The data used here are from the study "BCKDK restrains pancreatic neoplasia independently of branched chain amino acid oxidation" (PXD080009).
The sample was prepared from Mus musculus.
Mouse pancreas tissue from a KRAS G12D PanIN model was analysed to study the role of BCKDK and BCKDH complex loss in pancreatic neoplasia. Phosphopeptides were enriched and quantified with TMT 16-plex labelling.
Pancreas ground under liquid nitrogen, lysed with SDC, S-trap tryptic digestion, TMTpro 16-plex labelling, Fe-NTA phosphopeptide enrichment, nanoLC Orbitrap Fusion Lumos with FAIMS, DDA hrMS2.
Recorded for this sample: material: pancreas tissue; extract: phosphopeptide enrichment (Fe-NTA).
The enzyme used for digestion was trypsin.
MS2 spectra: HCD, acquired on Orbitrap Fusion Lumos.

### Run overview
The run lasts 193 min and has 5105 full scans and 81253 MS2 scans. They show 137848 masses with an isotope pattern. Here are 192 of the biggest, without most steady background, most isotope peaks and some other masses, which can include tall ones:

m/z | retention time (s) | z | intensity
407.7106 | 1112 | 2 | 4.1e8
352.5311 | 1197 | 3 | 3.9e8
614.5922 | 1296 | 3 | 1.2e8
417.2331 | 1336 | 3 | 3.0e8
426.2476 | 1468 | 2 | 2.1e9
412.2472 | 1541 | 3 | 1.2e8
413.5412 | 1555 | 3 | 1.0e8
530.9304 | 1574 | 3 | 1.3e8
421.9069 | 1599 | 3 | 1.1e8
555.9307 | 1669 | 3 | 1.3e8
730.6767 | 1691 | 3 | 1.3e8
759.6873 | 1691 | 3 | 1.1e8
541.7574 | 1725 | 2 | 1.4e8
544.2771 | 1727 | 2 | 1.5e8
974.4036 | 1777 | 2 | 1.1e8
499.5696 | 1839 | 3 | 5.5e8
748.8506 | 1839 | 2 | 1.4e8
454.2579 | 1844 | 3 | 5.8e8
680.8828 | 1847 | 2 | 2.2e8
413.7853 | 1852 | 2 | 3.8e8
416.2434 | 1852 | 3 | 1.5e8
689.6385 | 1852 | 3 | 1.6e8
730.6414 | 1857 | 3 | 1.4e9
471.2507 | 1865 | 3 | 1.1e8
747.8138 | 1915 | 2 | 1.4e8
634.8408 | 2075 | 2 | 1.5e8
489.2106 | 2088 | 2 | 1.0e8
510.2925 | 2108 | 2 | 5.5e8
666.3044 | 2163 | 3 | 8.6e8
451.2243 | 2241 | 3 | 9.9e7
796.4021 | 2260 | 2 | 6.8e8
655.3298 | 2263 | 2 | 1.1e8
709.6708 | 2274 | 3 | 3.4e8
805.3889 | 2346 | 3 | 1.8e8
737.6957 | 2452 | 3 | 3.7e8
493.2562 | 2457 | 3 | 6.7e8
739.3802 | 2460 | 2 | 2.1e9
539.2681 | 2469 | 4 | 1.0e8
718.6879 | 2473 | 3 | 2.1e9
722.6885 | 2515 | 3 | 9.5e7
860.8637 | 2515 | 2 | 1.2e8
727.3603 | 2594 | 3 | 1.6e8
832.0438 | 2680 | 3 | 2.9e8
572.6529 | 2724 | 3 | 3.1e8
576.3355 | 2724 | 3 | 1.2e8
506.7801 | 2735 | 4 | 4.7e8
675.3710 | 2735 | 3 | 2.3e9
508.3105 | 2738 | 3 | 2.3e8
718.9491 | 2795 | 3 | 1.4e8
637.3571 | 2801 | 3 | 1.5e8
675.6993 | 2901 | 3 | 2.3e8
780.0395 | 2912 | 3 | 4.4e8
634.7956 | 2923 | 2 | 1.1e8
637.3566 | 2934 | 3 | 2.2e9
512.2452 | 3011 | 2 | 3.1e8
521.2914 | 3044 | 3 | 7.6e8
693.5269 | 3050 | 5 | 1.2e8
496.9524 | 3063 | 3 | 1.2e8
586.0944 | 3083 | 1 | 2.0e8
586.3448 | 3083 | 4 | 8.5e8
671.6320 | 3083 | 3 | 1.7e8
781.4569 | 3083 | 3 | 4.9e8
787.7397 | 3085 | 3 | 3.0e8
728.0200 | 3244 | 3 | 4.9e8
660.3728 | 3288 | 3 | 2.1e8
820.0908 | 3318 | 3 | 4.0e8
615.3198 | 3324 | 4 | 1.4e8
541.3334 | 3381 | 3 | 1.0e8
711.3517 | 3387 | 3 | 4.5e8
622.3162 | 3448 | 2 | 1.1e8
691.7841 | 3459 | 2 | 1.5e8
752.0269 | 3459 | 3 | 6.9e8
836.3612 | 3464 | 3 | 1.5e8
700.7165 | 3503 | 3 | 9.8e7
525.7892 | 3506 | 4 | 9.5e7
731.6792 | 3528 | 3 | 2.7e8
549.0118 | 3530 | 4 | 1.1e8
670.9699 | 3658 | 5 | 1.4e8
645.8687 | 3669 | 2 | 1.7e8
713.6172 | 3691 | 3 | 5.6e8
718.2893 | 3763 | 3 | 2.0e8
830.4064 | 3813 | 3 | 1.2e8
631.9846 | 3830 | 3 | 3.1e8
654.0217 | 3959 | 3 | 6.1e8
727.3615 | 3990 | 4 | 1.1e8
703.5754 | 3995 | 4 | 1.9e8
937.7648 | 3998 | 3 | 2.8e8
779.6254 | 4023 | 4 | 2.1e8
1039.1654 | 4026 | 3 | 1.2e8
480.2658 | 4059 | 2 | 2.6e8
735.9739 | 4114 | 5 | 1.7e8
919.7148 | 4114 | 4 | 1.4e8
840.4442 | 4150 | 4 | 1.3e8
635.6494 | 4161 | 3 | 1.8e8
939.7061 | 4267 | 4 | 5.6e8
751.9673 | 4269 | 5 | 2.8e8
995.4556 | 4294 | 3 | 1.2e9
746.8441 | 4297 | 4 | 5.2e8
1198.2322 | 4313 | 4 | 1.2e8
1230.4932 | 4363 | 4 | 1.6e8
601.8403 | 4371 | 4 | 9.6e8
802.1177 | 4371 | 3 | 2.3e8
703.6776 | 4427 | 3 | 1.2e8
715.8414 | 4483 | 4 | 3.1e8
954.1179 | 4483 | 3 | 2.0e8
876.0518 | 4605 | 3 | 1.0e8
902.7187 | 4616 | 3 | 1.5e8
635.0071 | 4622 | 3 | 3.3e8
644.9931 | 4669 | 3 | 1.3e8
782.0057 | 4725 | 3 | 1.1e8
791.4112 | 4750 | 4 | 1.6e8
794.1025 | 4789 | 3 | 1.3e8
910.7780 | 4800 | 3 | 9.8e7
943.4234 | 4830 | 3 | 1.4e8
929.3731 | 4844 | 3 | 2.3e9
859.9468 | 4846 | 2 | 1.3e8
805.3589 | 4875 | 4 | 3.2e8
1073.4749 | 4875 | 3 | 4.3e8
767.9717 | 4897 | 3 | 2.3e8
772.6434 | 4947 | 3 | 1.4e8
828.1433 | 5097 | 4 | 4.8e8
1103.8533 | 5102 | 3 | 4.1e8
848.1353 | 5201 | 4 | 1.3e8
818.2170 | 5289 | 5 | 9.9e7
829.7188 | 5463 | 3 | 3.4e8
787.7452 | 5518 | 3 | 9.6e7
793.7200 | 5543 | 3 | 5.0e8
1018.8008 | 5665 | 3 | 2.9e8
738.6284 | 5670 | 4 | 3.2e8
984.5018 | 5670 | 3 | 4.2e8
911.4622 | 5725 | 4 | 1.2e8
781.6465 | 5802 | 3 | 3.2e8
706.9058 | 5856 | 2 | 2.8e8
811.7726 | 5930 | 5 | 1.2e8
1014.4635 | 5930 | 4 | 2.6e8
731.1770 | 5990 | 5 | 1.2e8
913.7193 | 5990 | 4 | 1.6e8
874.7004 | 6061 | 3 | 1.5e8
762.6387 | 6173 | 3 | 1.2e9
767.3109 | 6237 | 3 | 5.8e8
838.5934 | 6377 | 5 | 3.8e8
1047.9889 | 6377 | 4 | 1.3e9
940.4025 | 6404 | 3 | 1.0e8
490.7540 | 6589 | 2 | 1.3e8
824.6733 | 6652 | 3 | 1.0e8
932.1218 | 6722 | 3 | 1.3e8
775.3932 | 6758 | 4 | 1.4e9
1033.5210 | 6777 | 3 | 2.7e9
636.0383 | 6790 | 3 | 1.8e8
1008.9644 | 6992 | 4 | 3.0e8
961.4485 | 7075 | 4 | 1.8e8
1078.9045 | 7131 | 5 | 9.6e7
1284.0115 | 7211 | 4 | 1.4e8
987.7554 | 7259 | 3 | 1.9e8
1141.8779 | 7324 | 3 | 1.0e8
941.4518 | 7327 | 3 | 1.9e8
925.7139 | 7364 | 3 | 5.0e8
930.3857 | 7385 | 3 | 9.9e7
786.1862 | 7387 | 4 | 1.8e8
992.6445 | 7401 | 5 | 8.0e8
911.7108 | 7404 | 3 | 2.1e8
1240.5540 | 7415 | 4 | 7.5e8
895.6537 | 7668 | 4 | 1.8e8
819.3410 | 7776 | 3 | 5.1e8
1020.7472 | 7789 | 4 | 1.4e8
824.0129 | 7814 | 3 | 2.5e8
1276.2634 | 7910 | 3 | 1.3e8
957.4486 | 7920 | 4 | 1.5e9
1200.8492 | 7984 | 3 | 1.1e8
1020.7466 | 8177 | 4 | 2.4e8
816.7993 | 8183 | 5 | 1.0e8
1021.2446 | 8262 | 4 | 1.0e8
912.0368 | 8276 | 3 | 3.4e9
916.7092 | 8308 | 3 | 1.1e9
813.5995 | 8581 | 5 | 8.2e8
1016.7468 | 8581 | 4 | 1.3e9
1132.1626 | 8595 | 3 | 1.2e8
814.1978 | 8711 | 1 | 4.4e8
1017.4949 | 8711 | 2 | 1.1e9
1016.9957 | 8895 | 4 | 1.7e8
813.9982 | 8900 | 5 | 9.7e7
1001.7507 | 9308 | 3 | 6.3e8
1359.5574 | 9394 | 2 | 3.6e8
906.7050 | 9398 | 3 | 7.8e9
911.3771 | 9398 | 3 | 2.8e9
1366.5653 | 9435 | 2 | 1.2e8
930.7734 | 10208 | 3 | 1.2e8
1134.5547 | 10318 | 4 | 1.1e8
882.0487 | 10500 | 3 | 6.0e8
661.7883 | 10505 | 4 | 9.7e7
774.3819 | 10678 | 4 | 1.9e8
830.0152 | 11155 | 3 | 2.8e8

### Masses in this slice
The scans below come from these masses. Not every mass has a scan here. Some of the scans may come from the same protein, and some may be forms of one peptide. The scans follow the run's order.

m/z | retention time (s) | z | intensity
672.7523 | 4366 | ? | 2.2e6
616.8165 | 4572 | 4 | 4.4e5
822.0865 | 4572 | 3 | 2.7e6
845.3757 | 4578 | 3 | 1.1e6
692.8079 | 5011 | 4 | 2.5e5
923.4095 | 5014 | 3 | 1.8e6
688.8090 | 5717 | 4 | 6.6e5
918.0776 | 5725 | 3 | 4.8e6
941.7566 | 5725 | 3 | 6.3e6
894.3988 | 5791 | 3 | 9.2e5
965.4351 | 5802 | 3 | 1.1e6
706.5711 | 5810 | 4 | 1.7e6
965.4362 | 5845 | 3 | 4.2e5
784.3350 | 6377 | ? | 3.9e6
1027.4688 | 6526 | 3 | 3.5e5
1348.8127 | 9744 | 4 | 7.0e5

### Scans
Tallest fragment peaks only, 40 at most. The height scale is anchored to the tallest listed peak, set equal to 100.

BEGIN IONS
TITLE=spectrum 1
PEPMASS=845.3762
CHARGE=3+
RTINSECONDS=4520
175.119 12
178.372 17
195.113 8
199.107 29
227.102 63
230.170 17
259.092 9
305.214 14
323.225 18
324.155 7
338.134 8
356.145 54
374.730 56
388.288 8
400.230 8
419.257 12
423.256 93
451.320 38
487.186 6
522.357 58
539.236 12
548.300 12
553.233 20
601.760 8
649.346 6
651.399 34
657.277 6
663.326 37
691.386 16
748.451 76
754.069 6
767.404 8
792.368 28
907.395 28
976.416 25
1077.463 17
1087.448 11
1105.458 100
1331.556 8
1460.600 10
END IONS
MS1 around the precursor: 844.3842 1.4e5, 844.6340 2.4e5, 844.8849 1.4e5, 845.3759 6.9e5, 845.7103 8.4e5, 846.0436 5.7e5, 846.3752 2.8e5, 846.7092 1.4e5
Fragment ions: 451.320 y1 +K[TMTpro], 522.357 y2 +A, 651.399 y3 +E, 748.451 y4 +P, 374.730 y4^2, 423.256 y5^2 +P, 419.257 b1 +[TMTpro]-N, 548.300 b2 +E, 663.326 b3 +D, 792.368 b4 +E, 907.395 b5 +D, 976.416 b6-H3PO4, 1105.458 b7-H3PO4, 1331.556 b9-H3PO4, 1460.600 b10-H3PO4, 195.113 int PP, 199.107 int EP-CO, 227.102 int EP, 259.092 int EE, 324.155 int PPE, 338.134 int EPE-H2O, 356.145 int EPE, 487.186 int PEEM, 305.214 intact tag
Proposed peptide: [TMTpro]-NEDEDS[Phospho]EPEEMPPEAK[TMTpro]
How sure: very strong, 99%
Lower-ranked matches: none close
From: PEST proteolytic signal-containing nuclear protein (Pcnp, Q6P8I4)

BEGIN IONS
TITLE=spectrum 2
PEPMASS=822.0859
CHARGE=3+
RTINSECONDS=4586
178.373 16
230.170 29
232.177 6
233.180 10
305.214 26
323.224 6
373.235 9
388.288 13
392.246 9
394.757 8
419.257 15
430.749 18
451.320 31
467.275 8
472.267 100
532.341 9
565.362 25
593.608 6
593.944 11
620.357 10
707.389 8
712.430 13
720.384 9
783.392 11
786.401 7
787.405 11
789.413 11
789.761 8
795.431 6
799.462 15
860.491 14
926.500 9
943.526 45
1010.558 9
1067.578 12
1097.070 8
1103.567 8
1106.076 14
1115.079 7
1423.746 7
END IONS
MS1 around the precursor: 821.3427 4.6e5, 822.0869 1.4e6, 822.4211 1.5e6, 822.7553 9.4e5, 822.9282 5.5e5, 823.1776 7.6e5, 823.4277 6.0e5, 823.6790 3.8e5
Fragment ions: 451.320 y1 +K[TMTpro], 565.362 y2 +N, 712.430 y3 +F, 799.462 y4 +S, 1010.558 y6 +PN, 1067.578 y7 +G, 1423.746 y11, 419.257 b1 +[TMTpro]-N, 532.341 b2 +I, 373.235 b4^2 +GR, 860.491 b5 +D, 430.749 b5^2, 943.526 b6-H3PO4, 472.267 b6-H3PO4^2, 305.214 intact tag
Proposed peptide: [TMTpro]-NIGRDT[Phospho]PTSAGPNSFNK[TMTpro]
How sure: very strong, 99%
Lower-ranked matches: none close
From: PEST proteolytic signal-containing nuclear protein (Pcnp, Q6P8I4)

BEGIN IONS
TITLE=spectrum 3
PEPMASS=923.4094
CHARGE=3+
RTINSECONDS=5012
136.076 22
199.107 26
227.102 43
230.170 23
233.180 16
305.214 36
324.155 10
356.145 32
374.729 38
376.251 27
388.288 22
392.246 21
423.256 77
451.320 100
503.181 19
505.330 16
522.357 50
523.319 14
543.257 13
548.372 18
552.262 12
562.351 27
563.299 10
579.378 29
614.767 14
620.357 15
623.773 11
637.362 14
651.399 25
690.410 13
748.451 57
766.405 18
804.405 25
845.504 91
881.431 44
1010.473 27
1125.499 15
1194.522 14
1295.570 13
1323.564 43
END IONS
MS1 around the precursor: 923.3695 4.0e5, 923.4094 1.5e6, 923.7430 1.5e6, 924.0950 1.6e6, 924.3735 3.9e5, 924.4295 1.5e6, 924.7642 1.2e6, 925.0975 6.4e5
Against scan 1, this peptide measures about 234.10 Da heavier. Recurring here: that scan's y1, y2, y3, y4, y4^2 and y5^2.
Fragment ions: 451.320 y1 +K[TMTpro], 522.357 y2 +A, 651.399 y3 +E, 748.451 y4 +P, 374.729 y4^2, 845.504 y5 +P, 423.256 y5^2, 376.251 b1 +[TMTpro]-A, 523.319 b2 +F, 637.362 b3 +N, 766.405 b4 +E, 881.431 b5 +D, 1010.473 b6 +E, 1125.499 b7 +D, 505.330 y2-NH3, 1194.522 b8-H3PO4, 1323.564 b9-H3PO4, 199.107 int EP-CO, 227.102 int EP, 324.155 int PPE, 356.145 int EPE, 503.181 int PEEM[Oxidation], 305.214 intact tag
Proposed peptide: [TMTpro]-AFNEDEDS[Phospho]EPEEM[Oxidation]PPEAK[TMTpro]
How sure: strong, 85%
Lower-ranked matches: [TMTpro]-AFNEDEDS[Phospho]EP[Oxidation]EEMPPEAK[TMTpro] (very weak, 10%)
Same sequence; the site is what is uncertain.
From: PEST proteolytic signal-containing nuclear protein (Pcnp, Q6P8I4)

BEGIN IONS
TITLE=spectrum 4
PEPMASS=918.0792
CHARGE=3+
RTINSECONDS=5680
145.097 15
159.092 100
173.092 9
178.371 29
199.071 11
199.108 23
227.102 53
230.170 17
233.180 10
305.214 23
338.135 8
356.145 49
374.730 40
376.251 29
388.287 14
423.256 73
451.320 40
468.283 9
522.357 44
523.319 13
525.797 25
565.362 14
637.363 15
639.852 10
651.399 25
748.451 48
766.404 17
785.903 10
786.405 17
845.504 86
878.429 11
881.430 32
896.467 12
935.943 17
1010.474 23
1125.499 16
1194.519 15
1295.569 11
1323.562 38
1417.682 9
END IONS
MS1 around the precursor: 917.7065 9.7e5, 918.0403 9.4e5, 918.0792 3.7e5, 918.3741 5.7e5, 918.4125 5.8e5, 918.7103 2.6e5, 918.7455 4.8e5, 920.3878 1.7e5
Against scan 3, the neutral mass is about 15.99 Da lighter. The peaks in common include that scan's b7, y1, y2, y3, y4, y4^2, y5 and y5^2.
Fragment ions: 451.320 y1 +K[TMTpro], 522.357 y2 +A, 651.399 y3 +E, 748.451 y4 +P, 374.730 y4^2, 845.504 y5 +P, 423.256 y5^2, 376.251 b1 +[TMTpro]-A, 523.319 b2 +F, 637.363 b3 +N, 766.404 b4 +E, 881.430 b5 +D, 1010.474 b6 +E, 1125.499 b7 +D, 1194.519 b8-H3PO4, 1323.562 b9-H3PO4, 199.108 int EP-CO, 227.102 int EP, 338.135 int EPE-H2O, 356.145 int EPE, 305.214 intact tag
Proposed peptide: [TMTpro]-AFNEDEDS[Phospho]EPEEMPPEAK[TMTpro]
How sure: very strong, 99%
Lower-ranked matches: none close
From: PEST proteolytic signal-containing nuclear protein (Pcnp, Q6P8I4)

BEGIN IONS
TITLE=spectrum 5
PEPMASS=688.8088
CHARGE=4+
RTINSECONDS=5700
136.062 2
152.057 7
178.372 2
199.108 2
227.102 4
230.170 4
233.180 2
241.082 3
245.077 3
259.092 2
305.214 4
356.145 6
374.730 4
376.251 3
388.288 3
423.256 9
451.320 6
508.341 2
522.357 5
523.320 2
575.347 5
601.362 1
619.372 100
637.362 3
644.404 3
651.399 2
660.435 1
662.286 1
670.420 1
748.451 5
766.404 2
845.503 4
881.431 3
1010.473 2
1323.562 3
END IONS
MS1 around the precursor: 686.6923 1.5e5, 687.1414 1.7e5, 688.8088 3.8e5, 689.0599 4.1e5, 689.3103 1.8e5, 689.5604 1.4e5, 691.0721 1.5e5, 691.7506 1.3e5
The same neutral mass as scan 4, at another charge and at about the same time. Shared peaks include scan 4's b6, y1, y2, y3, y4, y4^2, y5 and y5^2.
Fragment ions: 451.320 y1 +K[TMTpro], 522.357 y2 +A, 651.399 y3 +E, 748.451 y4 +P, 374.730 y4^2, 845.503 y5 +P, 423.256 y5^2, 376.251 b1 +[TMTpro]-A, 523.320 b2 +F, 637.362 b3 +N, 766.404 b4 +E, 881.431 b5 +D, 1010.473 b6 +E, 1323.562 b9-H3PO4, 356.145 int EPE, 305.214 intact tag
Proposed peptide: [TMTpro]-AFNEDEDS[Phospho]EPEEMPPEAK[TMTpro]
How sure: very strong, 99%
Lower-ranked matches: none close
From: PEST proteolytic signal-containing nuclear protein (Pcnp, Q6P8I4)

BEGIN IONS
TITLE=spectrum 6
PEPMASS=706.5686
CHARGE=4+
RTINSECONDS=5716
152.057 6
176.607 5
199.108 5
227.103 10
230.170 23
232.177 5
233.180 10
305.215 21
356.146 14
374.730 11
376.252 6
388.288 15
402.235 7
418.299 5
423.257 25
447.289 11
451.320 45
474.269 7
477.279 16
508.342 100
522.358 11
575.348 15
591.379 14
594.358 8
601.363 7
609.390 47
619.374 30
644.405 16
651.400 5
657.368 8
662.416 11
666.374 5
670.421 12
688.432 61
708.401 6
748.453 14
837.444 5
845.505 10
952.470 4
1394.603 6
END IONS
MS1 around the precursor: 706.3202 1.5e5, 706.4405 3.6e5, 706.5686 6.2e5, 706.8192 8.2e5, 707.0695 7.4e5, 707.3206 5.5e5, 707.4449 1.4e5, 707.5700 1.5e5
Compared with scan 4, this peptide measures about 71.03 Da heavier. Recurring here: scan 4's b1, y1, y2, y3, y4, y4^2, y5 and y5^2. Moved by the same mass: scan 4's b2 to 594.358 (b3 here), b3 to 708.401 (b4 here), b4 to 837.444 (b5 here), b5 to 952.470 (b6 here).
Fragment ions: 451.320 y1 +K[TMTpro], 522.358 y2 +A, 651.400 y3 +E, 748.453 y4 +P, 374.730 y4^2, 845.505 y5 +P, 423.257 y5^2, 376.252 b1 +[TMTpro]-A, 447.289 b2 +A, 594.358 b3 +F, 708.401 b4 +N, 837.444 b5 +E, 952.470 b6 +D, 1394.603 b10-H3PO4, 356.146 int EPE, 305.215 intact tag
Proposed peptide: [TMTpro]-AAFNEDEDS[Phospho]EPEEMPPEAK[TMTpro]
How sure: very strong, 99%
Lower-ranked matches: none close
From: PEST proteolytic signal-containing nuclear protein (Pcnp, Q6P8I4)

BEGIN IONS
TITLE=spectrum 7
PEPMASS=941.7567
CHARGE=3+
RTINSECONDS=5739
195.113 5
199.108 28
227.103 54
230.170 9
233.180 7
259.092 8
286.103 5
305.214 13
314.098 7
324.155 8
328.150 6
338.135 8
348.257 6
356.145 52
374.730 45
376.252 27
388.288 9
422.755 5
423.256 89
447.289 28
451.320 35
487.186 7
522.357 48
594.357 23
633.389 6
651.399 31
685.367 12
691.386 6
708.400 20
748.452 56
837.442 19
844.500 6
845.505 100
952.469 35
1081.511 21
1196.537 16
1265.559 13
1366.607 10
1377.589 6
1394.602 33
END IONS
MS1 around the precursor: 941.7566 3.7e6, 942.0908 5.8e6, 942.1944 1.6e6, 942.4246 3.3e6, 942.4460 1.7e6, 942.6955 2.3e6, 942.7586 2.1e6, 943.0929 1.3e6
Same neutral mass as scan 6, at another charge and at about the same time. Recurring here: scan 6's b6, y1, y2, y3, y4, y4^2, y5 and y5^2.
Fragment ions: 451.320 y1 +K[TMTpro], 522.357 y2 +A, 651.399 y3 +E, 748.452 y4 +P, 374.730 y4^2, 845.505 y5 +P, 423.256 y5^2, 376.252 b1 +[TMTpro]-A, 447.289 b2 +A, 594.357 b3 +F, 708.400 b4 +N, 837.442 b5 +E, 952.469 b6 +D, 1081.511 b7 +E, 1196.537 b8 +D, 633.389 y3-H2O, 1265.559 b9-H3PO4, 1394.602 b10-H3PO4, 348.257 a1, 195.113 int PP, 199.108 int EP-CO, 227.103 int EP, 259.092 int EE, 324.155 int PPE, 338.135 int EPE-H2O, 356.145 int EPE, 487.186 int PEEM, 305.214 intact tag
Proposed peptide: [TMTpro]-AAFNEDEDS[Phospho]EPEEMPPEAK[TMTpro]
How sure: very strong, 99%
Lower-ranked matches: none close
From: PEST proteolytic signal-containing nuclear protein (Pcnp, Q6P8I4)

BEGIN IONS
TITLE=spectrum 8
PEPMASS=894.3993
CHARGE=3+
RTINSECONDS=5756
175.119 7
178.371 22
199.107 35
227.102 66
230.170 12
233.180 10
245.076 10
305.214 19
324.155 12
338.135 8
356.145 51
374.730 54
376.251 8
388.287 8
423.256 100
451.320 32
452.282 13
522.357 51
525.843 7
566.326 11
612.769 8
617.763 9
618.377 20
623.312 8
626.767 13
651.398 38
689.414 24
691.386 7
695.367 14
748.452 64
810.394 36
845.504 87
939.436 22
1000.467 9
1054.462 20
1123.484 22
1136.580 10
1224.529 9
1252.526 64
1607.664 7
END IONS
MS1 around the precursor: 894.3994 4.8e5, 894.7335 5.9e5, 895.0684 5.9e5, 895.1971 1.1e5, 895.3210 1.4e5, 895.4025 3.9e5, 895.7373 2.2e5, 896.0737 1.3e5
Relative to scan 5, the neutral mass is about 71.03 Da lighter. Shared peaks include scan 5's y1, y2, y3, y4, y4^2, y5 and y5^2. Shifted by that mass: scan 5's b2 to 452.282 (b1 here), b3 to 566.326 (b2 here), b4 to 695.367 (b3 here), b5 to 810.394 (b4 here), b6 to 939.436 (b5 here).
Fragment ions: 451.320 y1 +K[TMTpro], 522.357 y2 +A, 651.398 y3 +E, 748.452 y4 +P, 374.730 y4^2, 845.504 y5 +P, 423.256 y5^2, 452.282 b1 +[TMTpro]-F, 566.326 b2 +N, 695.367 b3 +E, 810.394 b4 +D, 939.436 b5 +E, 1054.462 b6 +D, 1123.484 b7-H3PO4, 1252.526 b8-H3PO4, 1607.664 b11-H3PO4, 199.107 int EP-CO, 227.102 int EP, 245.076 int ED, 324.155 int PPE, 338.135 int EPE-H2O, 356.145 int EPE, 305.214 intact tag
Proposed peptide: [TMTpro]-FNEDEDS[Phospho]EPEEMPPEAK[TMTpro]
How sure: very strong, 99%
Lower-ranked matches: none close
From: PEST proteolytic signal-containing nuclear protein (Pcnp, Q6P8I4)

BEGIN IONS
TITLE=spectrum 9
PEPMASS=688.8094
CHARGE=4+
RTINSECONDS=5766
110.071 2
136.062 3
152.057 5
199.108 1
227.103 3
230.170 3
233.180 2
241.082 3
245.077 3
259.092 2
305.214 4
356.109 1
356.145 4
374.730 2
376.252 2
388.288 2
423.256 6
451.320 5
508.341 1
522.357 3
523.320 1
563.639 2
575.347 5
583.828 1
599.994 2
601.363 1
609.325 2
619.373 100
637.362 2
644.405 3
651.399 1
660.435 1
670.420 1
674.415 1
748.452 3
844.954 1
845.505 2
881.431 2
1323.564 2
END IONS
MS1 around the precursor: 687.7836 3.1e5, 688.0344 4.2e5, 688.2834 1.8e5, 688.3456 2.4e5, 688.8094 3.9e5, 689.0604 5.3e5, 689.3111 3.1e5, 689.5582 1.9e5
The same precursor as scan 5. Shared peaks include scan 5's b5, y1, y2, y3, y4, y4^2, y5 and y5^2.
Fragment ions: 451.320 y1 +K[TMTpro], 522.357 y2 +A, 651.399 y3 +E, 748.452 y4 +P, 374.730 y4^2, 845.505 y5 +P, 423.256 y5^2, 376.252 b1 +[TMTpro]-A, 523.320 b2 +F, 637.362 b3 +N, 881.431 b5 +ED, 1323.564 b9-H3PO4, 305.214 intact tag
Proposed peptide: [TMTpro]-AFNEDEDS[Phospho]EPEEMPPEAK[TMTpro]
How sure: very strong, 99%
Lower-ranked matches: none close
From: PEST proteolytic signal-containing nuclear protein (Pcnp, Q6P8I4)

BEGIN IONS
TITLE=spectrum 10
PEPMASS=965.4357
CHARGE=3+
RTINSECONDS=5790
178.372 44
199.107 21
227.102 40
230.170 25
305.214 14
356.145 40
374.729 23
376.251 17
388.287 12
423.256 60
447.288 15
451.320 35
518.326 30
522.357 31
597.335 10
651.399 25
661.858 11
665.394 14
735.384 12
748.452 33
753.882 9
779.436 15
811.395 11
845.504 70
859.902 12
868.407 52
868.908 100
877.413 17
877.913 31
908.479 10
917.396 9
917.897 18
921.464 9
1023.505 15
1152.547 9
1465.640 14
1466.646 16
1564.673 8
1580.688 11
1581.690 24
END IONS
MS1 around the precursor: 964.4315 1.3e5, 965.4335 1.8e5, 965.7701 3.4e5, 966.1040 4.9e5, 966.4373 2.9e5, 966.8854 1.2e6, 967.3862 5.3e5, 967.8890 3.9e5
Compared with scan 7, this peptide measures about 71.04 Da heavier. Shared peaks include that scan's b2, y1, y2, y3, y4, y4^2, y5 and y5^2. Moved by the same mass: scan 7's b3 to 665.394 (b4 here), b4 to 779.436 (b5 here), b5 to 908.479 (b6 here), b6 to 1023.505 (b7 here), b7 to 1152.547 (b8 here).
Fragment ions: 451.320 y1 +K[TMTpro], 522.357 y2 +A, 651.399 y3 +E, 748.452 y4 +P, 374.729 y4^2, 845.504 y5 +P, 423.256 y5^2, 376.251 b1 +[TMTpro]-A, 447.288 b2 +A, 518.326 b3 +A, 665.394 b4 +F, 779.436 b5 +N, 908.479 b6 +E, 1023.505 b7 +D, 1152.547 b8 +E, 1465.640 b11-H3PO4, 199.107 int EP-CO, 227.102 int EP, 356.145 int EPE, 305.214 intact tag, 1466.646 b11-H3PO4 isotope
Proposed peptide: [TMTpro]-AAAFNEDEDS[Phospho]EPEEMPPEAK[TMTpro]
How sure: very strong, 99%
Lower-ranked matches: none close
From: PEST proteolytic signal-containing nuclear protein (Pcnp, Q6P8I4)

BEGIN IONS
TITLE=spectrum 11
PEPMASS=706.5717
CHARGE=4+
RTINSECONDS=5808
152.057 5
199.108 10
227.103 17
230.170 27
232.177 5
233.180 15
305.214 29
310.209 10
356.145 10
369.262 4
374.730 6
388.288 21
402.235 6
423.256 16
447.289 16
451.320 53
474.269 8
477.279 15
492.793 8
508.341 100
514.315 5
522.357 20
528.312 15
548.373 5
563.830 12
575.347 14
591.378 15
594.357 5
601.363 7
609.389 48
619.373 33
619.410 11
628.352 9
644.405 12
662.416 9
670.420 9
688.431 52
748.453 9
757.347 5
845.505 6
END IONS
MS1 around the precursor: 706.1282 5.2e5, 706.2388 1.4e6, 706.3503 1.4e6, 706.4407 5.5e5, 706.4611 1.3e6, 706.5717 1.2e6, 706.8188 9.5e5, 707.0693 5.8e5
Same neutral mass as scan 7, in a different charge state. Recurring here: scan 7's b2, b3, y1, y2, y4, y4^2, y5 and y5^2.
Fragment ions: 451.320 y1 +K[TMTpro], 522.357 y2 +A, 748.453 y4 +PE, 374.730 y4^2, 845.505 y5 +P, 423.256 y5^2, 447.289 b2 +[TMTpro]-AA, 594.357 b3 +F, 305.214 intact tag
Proposed peptide: [TMTpro]-AAFNEDEDS[Phospho]EPEEMPPEAK[TMTpro]
How sure: moderate, 75%
Lower-ranked matches: none close
From: PEST proteolytic signal-containing nuclear protein (Pcnp, Q6P8I4), if the peptide is right

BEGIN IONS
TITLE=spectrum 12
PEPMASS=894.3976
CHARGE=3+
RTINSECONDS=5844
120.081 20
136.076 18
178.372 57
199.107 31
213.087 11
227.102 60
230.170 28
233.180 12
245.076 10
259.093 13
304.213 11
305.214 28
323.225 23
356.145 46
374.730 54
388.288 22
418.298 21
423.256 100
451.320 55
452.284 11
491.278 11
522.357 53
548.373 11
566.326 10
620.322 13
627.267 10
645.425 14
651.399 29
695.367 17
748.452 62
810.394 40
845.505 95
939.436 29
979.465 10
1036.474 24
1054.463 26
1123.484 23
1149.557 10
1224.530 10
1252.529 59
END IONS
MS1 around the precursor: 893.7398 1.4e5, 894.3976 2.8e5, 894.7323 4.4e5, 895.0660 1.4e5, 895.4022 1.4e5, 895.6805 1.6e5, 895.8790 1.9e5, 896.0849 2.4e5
Same precursor as scan 8. Recurring here: scan 8's b6, y1, y2, y3, y4, y4^2, y5 and y5^2.
Fragment ions: 451.320 y1 +K[TMTpro], 522.357 y2 +A, 651.399 y3 +E, 748.452 y4 +P, 374.730 y4^2, 845.505 y5 +P, 423.256 y5^2, 452.284 b1 +[TMTpro]-F, 566.326 b2 +N, 695.367 b3 +E, 810.394 b4 +D, 939.436 b5 +E, 1054.463 b6 +D, 1123.484 b7-H3PO4, 1252.529 b8-H3PO4, 199.107 int EP-CO, 227.102 int EP, 245.076 int ED, 259.093 int EE, 356.145 int EPE, 120.081 Imm-F, 305.214 intact tag
Proposed peptide: [TMTpro]-FNEDEDS[Phospho]EPEEMPPEAK[TMTpro]
How sure: very strong, 99%
Lower-ranked matches: none close
From: PEST proteolytic signal-containing nuclear protein (Pcnp, Q6P8I4)

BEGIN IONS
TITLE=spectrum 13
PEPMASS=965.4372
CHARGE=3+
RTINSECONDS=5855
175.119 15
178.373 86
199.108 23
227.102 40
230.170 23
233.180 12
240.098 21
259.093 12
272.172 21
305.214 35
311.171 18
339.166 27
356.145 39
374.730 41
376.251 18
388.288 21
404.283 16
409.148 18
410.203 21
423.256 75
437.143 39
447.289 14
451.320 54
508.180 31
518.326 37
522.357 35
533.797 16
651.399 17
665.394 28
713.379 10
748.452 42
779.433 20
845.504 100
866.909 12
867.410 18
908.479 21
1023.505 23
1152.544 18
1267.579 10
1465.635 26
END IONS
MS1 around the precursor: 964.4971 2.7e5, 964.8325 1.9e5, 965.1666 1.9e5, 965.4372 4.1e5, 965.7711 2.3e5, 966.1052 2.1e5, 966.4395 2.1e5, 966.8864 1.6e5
Same precursor as scan 10. Shared peaks include scan 10's b8, y1, y2, y3, y4, y4^2, y5 and y5^2.
Fragment ions: 451.320 y1 +K[TMTpro], 522.357 y2 +A, 651.399 y3 +E, 748.452 y4 +P, 374.730 y4^2, 845.504 y5 +P, 423.256 y5^2, 376.251 b1 +[TMTpro]-A, 447.289 b2 +A, 518.326 b3 +A, 665.394 b4 +F, 779.433 b5 +N, 908.479 b6 +E, 1023.505 b7 +D, 1152.544 b8 +E, 1267.579 b9 +D, 1465.635 b11-H3PO4, 199.108 int EP-CO, 227.102 int EP, 259.093 int EE, 356.145 int EPE, 305.214 intact tag
Proposed peptide: [TMTpro]-AAAFNEDEDS[Phospho]EPEEMPPEAK[TMTpro]
How sure: very strong, 99%
Lower-ranked matches: none close
From: PEST proteolytic signal-containing nuclear protein (Pcnp, Q6P8I4)

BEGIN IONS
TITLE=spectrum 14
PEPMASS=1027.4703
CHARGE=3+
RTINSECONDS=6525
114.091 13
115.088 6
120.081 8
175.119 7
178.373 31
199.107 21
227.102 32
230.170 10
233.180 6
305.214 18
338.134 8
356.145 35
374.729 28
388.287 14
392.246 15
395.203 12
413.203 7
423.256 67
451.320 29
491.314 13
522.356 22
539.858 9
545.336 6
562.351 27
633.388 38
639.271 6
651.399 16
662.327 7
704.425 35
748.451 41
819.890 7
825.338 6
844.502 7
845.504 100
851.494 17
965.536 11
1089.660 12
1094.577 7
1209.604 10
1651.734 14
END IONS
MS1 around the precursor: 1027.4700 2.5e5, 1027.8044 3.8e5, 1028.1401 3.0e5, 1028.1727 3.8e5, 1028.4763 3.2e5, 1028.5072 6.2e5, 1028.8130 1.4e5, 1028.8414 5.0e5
Against scan 13, the neutral mass is about 186.10 Da heavier. The peaks in common include that scan's y1, y2, y3, y4, y4^2, y5 and y5^2. Moved by the same mass: scan 13's b1 to 562.351 (b3 here), b2 to 633.388 (b4 here), b3 to 704.425 (b5 here), b4 to 851.494 (b6 here), b5 to 965.536 (b7 here).
Fragment ions: 451.320 y1 +K[TMTpro], 522.356 y2 +A, 651.399 y3 +E, 748.451 y4 +P, 374.729 y4^2, 845.504 y5 +P, 423.256 y5^2, 392.246 b1 +[TMTpro]-S, 491.314 b2 +V, 562.351 b3 +A, 633.388 b4 +A, 704.425 b5 +A, 851.494 b6 +F, 965.536 b7 +N, 1094.577 b8 +E, 1209.604 b9 +D, 1651.734 b13-H3PO4, 199.107 int EP-CO, 227.102 int EP, 338.134 int EPE-H2O, 356.145 int EPE, 120.081 Imm-F, 305.214 intact tag
Proposed peptide: [TMTpro]-SVAAAFNEDEDS[Phospho]EPEEMPPEAK[TMTpro]
How sure: very strong, 99%
Lower-ranked matches: none close
From: PEST proteolytic signal-containing nuclear protein (Pcnp, Q6P8I4)

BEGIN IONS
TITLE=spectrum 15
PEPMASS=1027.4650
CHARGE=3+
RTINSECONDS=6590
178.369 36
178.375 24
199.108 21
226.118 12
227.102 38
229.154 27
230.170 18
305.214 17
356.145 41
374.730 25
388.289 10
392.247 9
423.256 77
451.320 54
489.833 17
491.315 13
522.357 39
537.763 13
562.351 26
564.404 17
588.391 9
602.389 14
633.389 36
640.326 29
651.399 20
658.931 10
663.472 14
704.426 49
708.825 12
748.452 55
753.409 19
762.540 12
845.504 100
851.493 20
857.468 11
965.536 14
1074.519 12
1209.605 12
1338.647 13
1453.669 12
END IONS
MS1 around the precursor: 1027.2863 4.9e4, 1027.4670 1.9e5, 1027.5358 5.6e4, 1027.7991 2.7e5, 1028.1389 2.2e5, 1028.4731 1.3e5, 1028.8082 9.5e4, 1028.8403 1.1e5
The same precursor as scan 14. Recurring here: scan 14's b9, y1, y2, y3, y4, y4^2, y5 and y5^2.
Fragment ions: 451.320 y1 +K[TMTpro], 522.357 y2 +A, 651.399 y3 +E, 748.452 y4 +P, 374.730 y4^2, 845.504 y5 +P, 423.256 y5^2, 392.247 b1 +[TMTpro]-S, 491.315 b2 +V, 562.351 b3 +A, 633.389 b4 +A, 704.426 b5 +A, 851.493 b6 +F, 965.536 b7 +N, 1209.605 b9 +ED, 1338.647 b10 +E, 1453.669 b11 +D, 199.108 int EP-CO, 227.102 int EP, 356.145 int EPE, 305.214 intact tag
Proposed peptide: [TMTpro]-SVAAAFNEDEDS[Phospho]EPEEMPPEAK[TMTpro]
How sure: very strong, 99%
Lower-ranked matches: none close
From: PEST proteolytic signal-containing nuclear protein (Pcnp, Q6P8I4)

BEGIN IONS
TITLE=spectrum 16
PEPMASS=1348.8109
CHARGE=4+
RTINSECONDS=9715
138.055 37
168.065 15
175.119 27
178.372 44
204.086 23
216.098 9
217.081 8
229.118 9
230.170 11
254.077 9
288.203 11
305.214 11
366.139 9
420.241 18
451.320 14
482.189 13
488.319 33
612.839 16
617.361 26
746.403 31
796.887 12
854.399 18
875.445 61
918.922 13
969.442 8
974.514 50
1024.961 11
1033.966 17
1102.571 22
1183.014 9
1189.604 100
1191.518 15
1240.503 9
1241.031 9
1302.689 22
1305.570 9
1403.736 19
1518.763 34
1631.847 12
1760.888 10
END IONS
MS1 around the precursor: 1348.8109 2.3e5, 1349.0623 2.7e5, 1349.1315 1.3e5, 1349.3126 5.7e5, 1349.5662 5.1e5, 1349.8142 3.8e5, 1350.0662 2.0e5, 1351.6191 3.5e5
Fragment ions: 175.119 y1 +R, 288.203 y2 +L, 488.319 y4 +SL, 617.361 y5 +E, 746.403 y6 +E, 875.445 y7 +E, 974.514 y8 +V, 1102.571 y9 +Q, 1189.604 y10 +S, 1302.689 y11 +L, 1403.736 y12 +T, 1518.763 y13 +D, 1631.847 y14 +L, 1760.888 y15 +E, 420.241 b1 +[TMTpro]-D, 612.839 b5^2, 1240.503 b16-H3PO4^2, 216.098 int SQ, 217.081 int DT, 229.118 int EV, 305.214 intact tag
Proposed peptide: [TMTpro]-DK[TMTpro]QEDS[Phospho]S[Phospho]DDDETEEGEVEDENSS[Phospho]DVELDTLSQVEEESLLR
How sure: very weak, 15%
Lower-ranked matches: [TMTpro]-DK[TMTpro]QEDS[Phospho]S[Phospho]DDDETEEGEVEDENS[Phospho]SDVELDTLSQVEEESLLR (very weak, 15%); [TMTpro]-DK[TMTpro]QEDSS[Phospho]DDDET[Phospho]EEGEVEDENSS[Phospho]DVELDTLSQVEEESLLR (very weak, 10%); [TMTpro]-DK[TMTpro]QEDSS[Phospho]DDDET[Phospho]EEGEVEDENS[Phospho]SDVELDTLSQVEEESLLR (very weak, 10%)
Same sequence; the site is what is uncertain.
From: Nuclear cap-binding protein subunit 3 (Ncbp3, Q8BZR9), if the peptide is right

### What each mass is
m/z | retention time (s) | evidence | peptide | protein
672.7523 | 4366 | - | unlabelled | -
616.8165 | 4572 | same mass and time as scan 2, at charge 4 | [TMTpro]-NIGRDT[Phospho]PTSAGPNSFNK[TMTpro] | Pcnp
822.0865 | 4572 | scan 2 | [TMTpro]-NIGRDT[Phospho]PTSAGPNSFNK[TMTpro] | Pcnp
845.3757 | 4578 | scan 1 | [TMTpro]-NEDEDS[Phospho]EPEEMPPEAK[TMTpro] | Pcnp
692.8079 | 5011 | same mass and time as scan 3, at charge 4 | [TMTpro]-AFNEDEDS[Phospho]EPEEM[Oxidation]PPEAK[TMTpro] (site uncertain) | Pcnp
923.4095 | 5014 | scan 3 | [TMTpro]-AFNEDEDS[Phospho]EPEEM[Oxidation]PPEAK[TMTpro] (site uncertain) | Pcnp
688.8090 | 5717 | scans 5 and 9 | [TMTpro]-AFNEDEDS[Phospho]EPEEMPPEAK[TMTpro] | Pcnp
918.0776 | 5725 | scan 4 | [TMTpro]-AFNEDEDS[Phospho]EPEEMPPEAK[TMTpro] | Pcnp
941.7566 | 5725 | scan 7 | [TMTpro]-AAFNEDEDS[Phospho]EPEEMPPEAK[TMTpro] | Pcnp
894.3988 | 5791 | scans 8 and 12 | [TMTpro]-FNEDEDS[Phospho]EPEEMPPEAK[TMTpro] | Pcnp
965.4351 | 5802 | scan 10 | [TMTpro]-AAAFNEDEDS[Phospho]EPEEMPPEAK[TMTpro] | Pcnp
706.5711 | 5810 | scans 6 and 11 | [TMTpro]-AAFNEDEDS[Phospho]EPEEMPPEAK[TMTpro] | Pcnp
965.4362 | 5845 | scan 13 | [TMTpro]-AAAFNEDEDS[Phospho]EPEEMPPEAK[TMTpro] | Pcnp
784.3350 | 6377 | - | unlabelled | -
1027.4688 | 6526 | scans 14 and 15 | [TMTpro]-SVAAAFNEDEDS[Phospho]EPEEMPPEAK[TMTpro] | Pcnp
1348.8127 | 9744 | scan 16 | [TMTpro]-DK[TMTpro]QEDS[Phospho]S[Phospho]DDDETEEGEVEDENSS[Phospho]DVELDTLSQVEEESLLR (only a guess) | Ncbp3, if the peptide is right

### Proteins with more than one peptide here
- Scans 1, 2, 3, 4, 5, 6, 7, 8, 9, 10, 12, 13, 14 and 15: 7 peptides of PEST proteolytic signal-containing nuclear protein (Pcnp, Q6P8I4). These scans cover residues 108-129 and 134-150 of its 178 residues. Scan 11 may belong here too.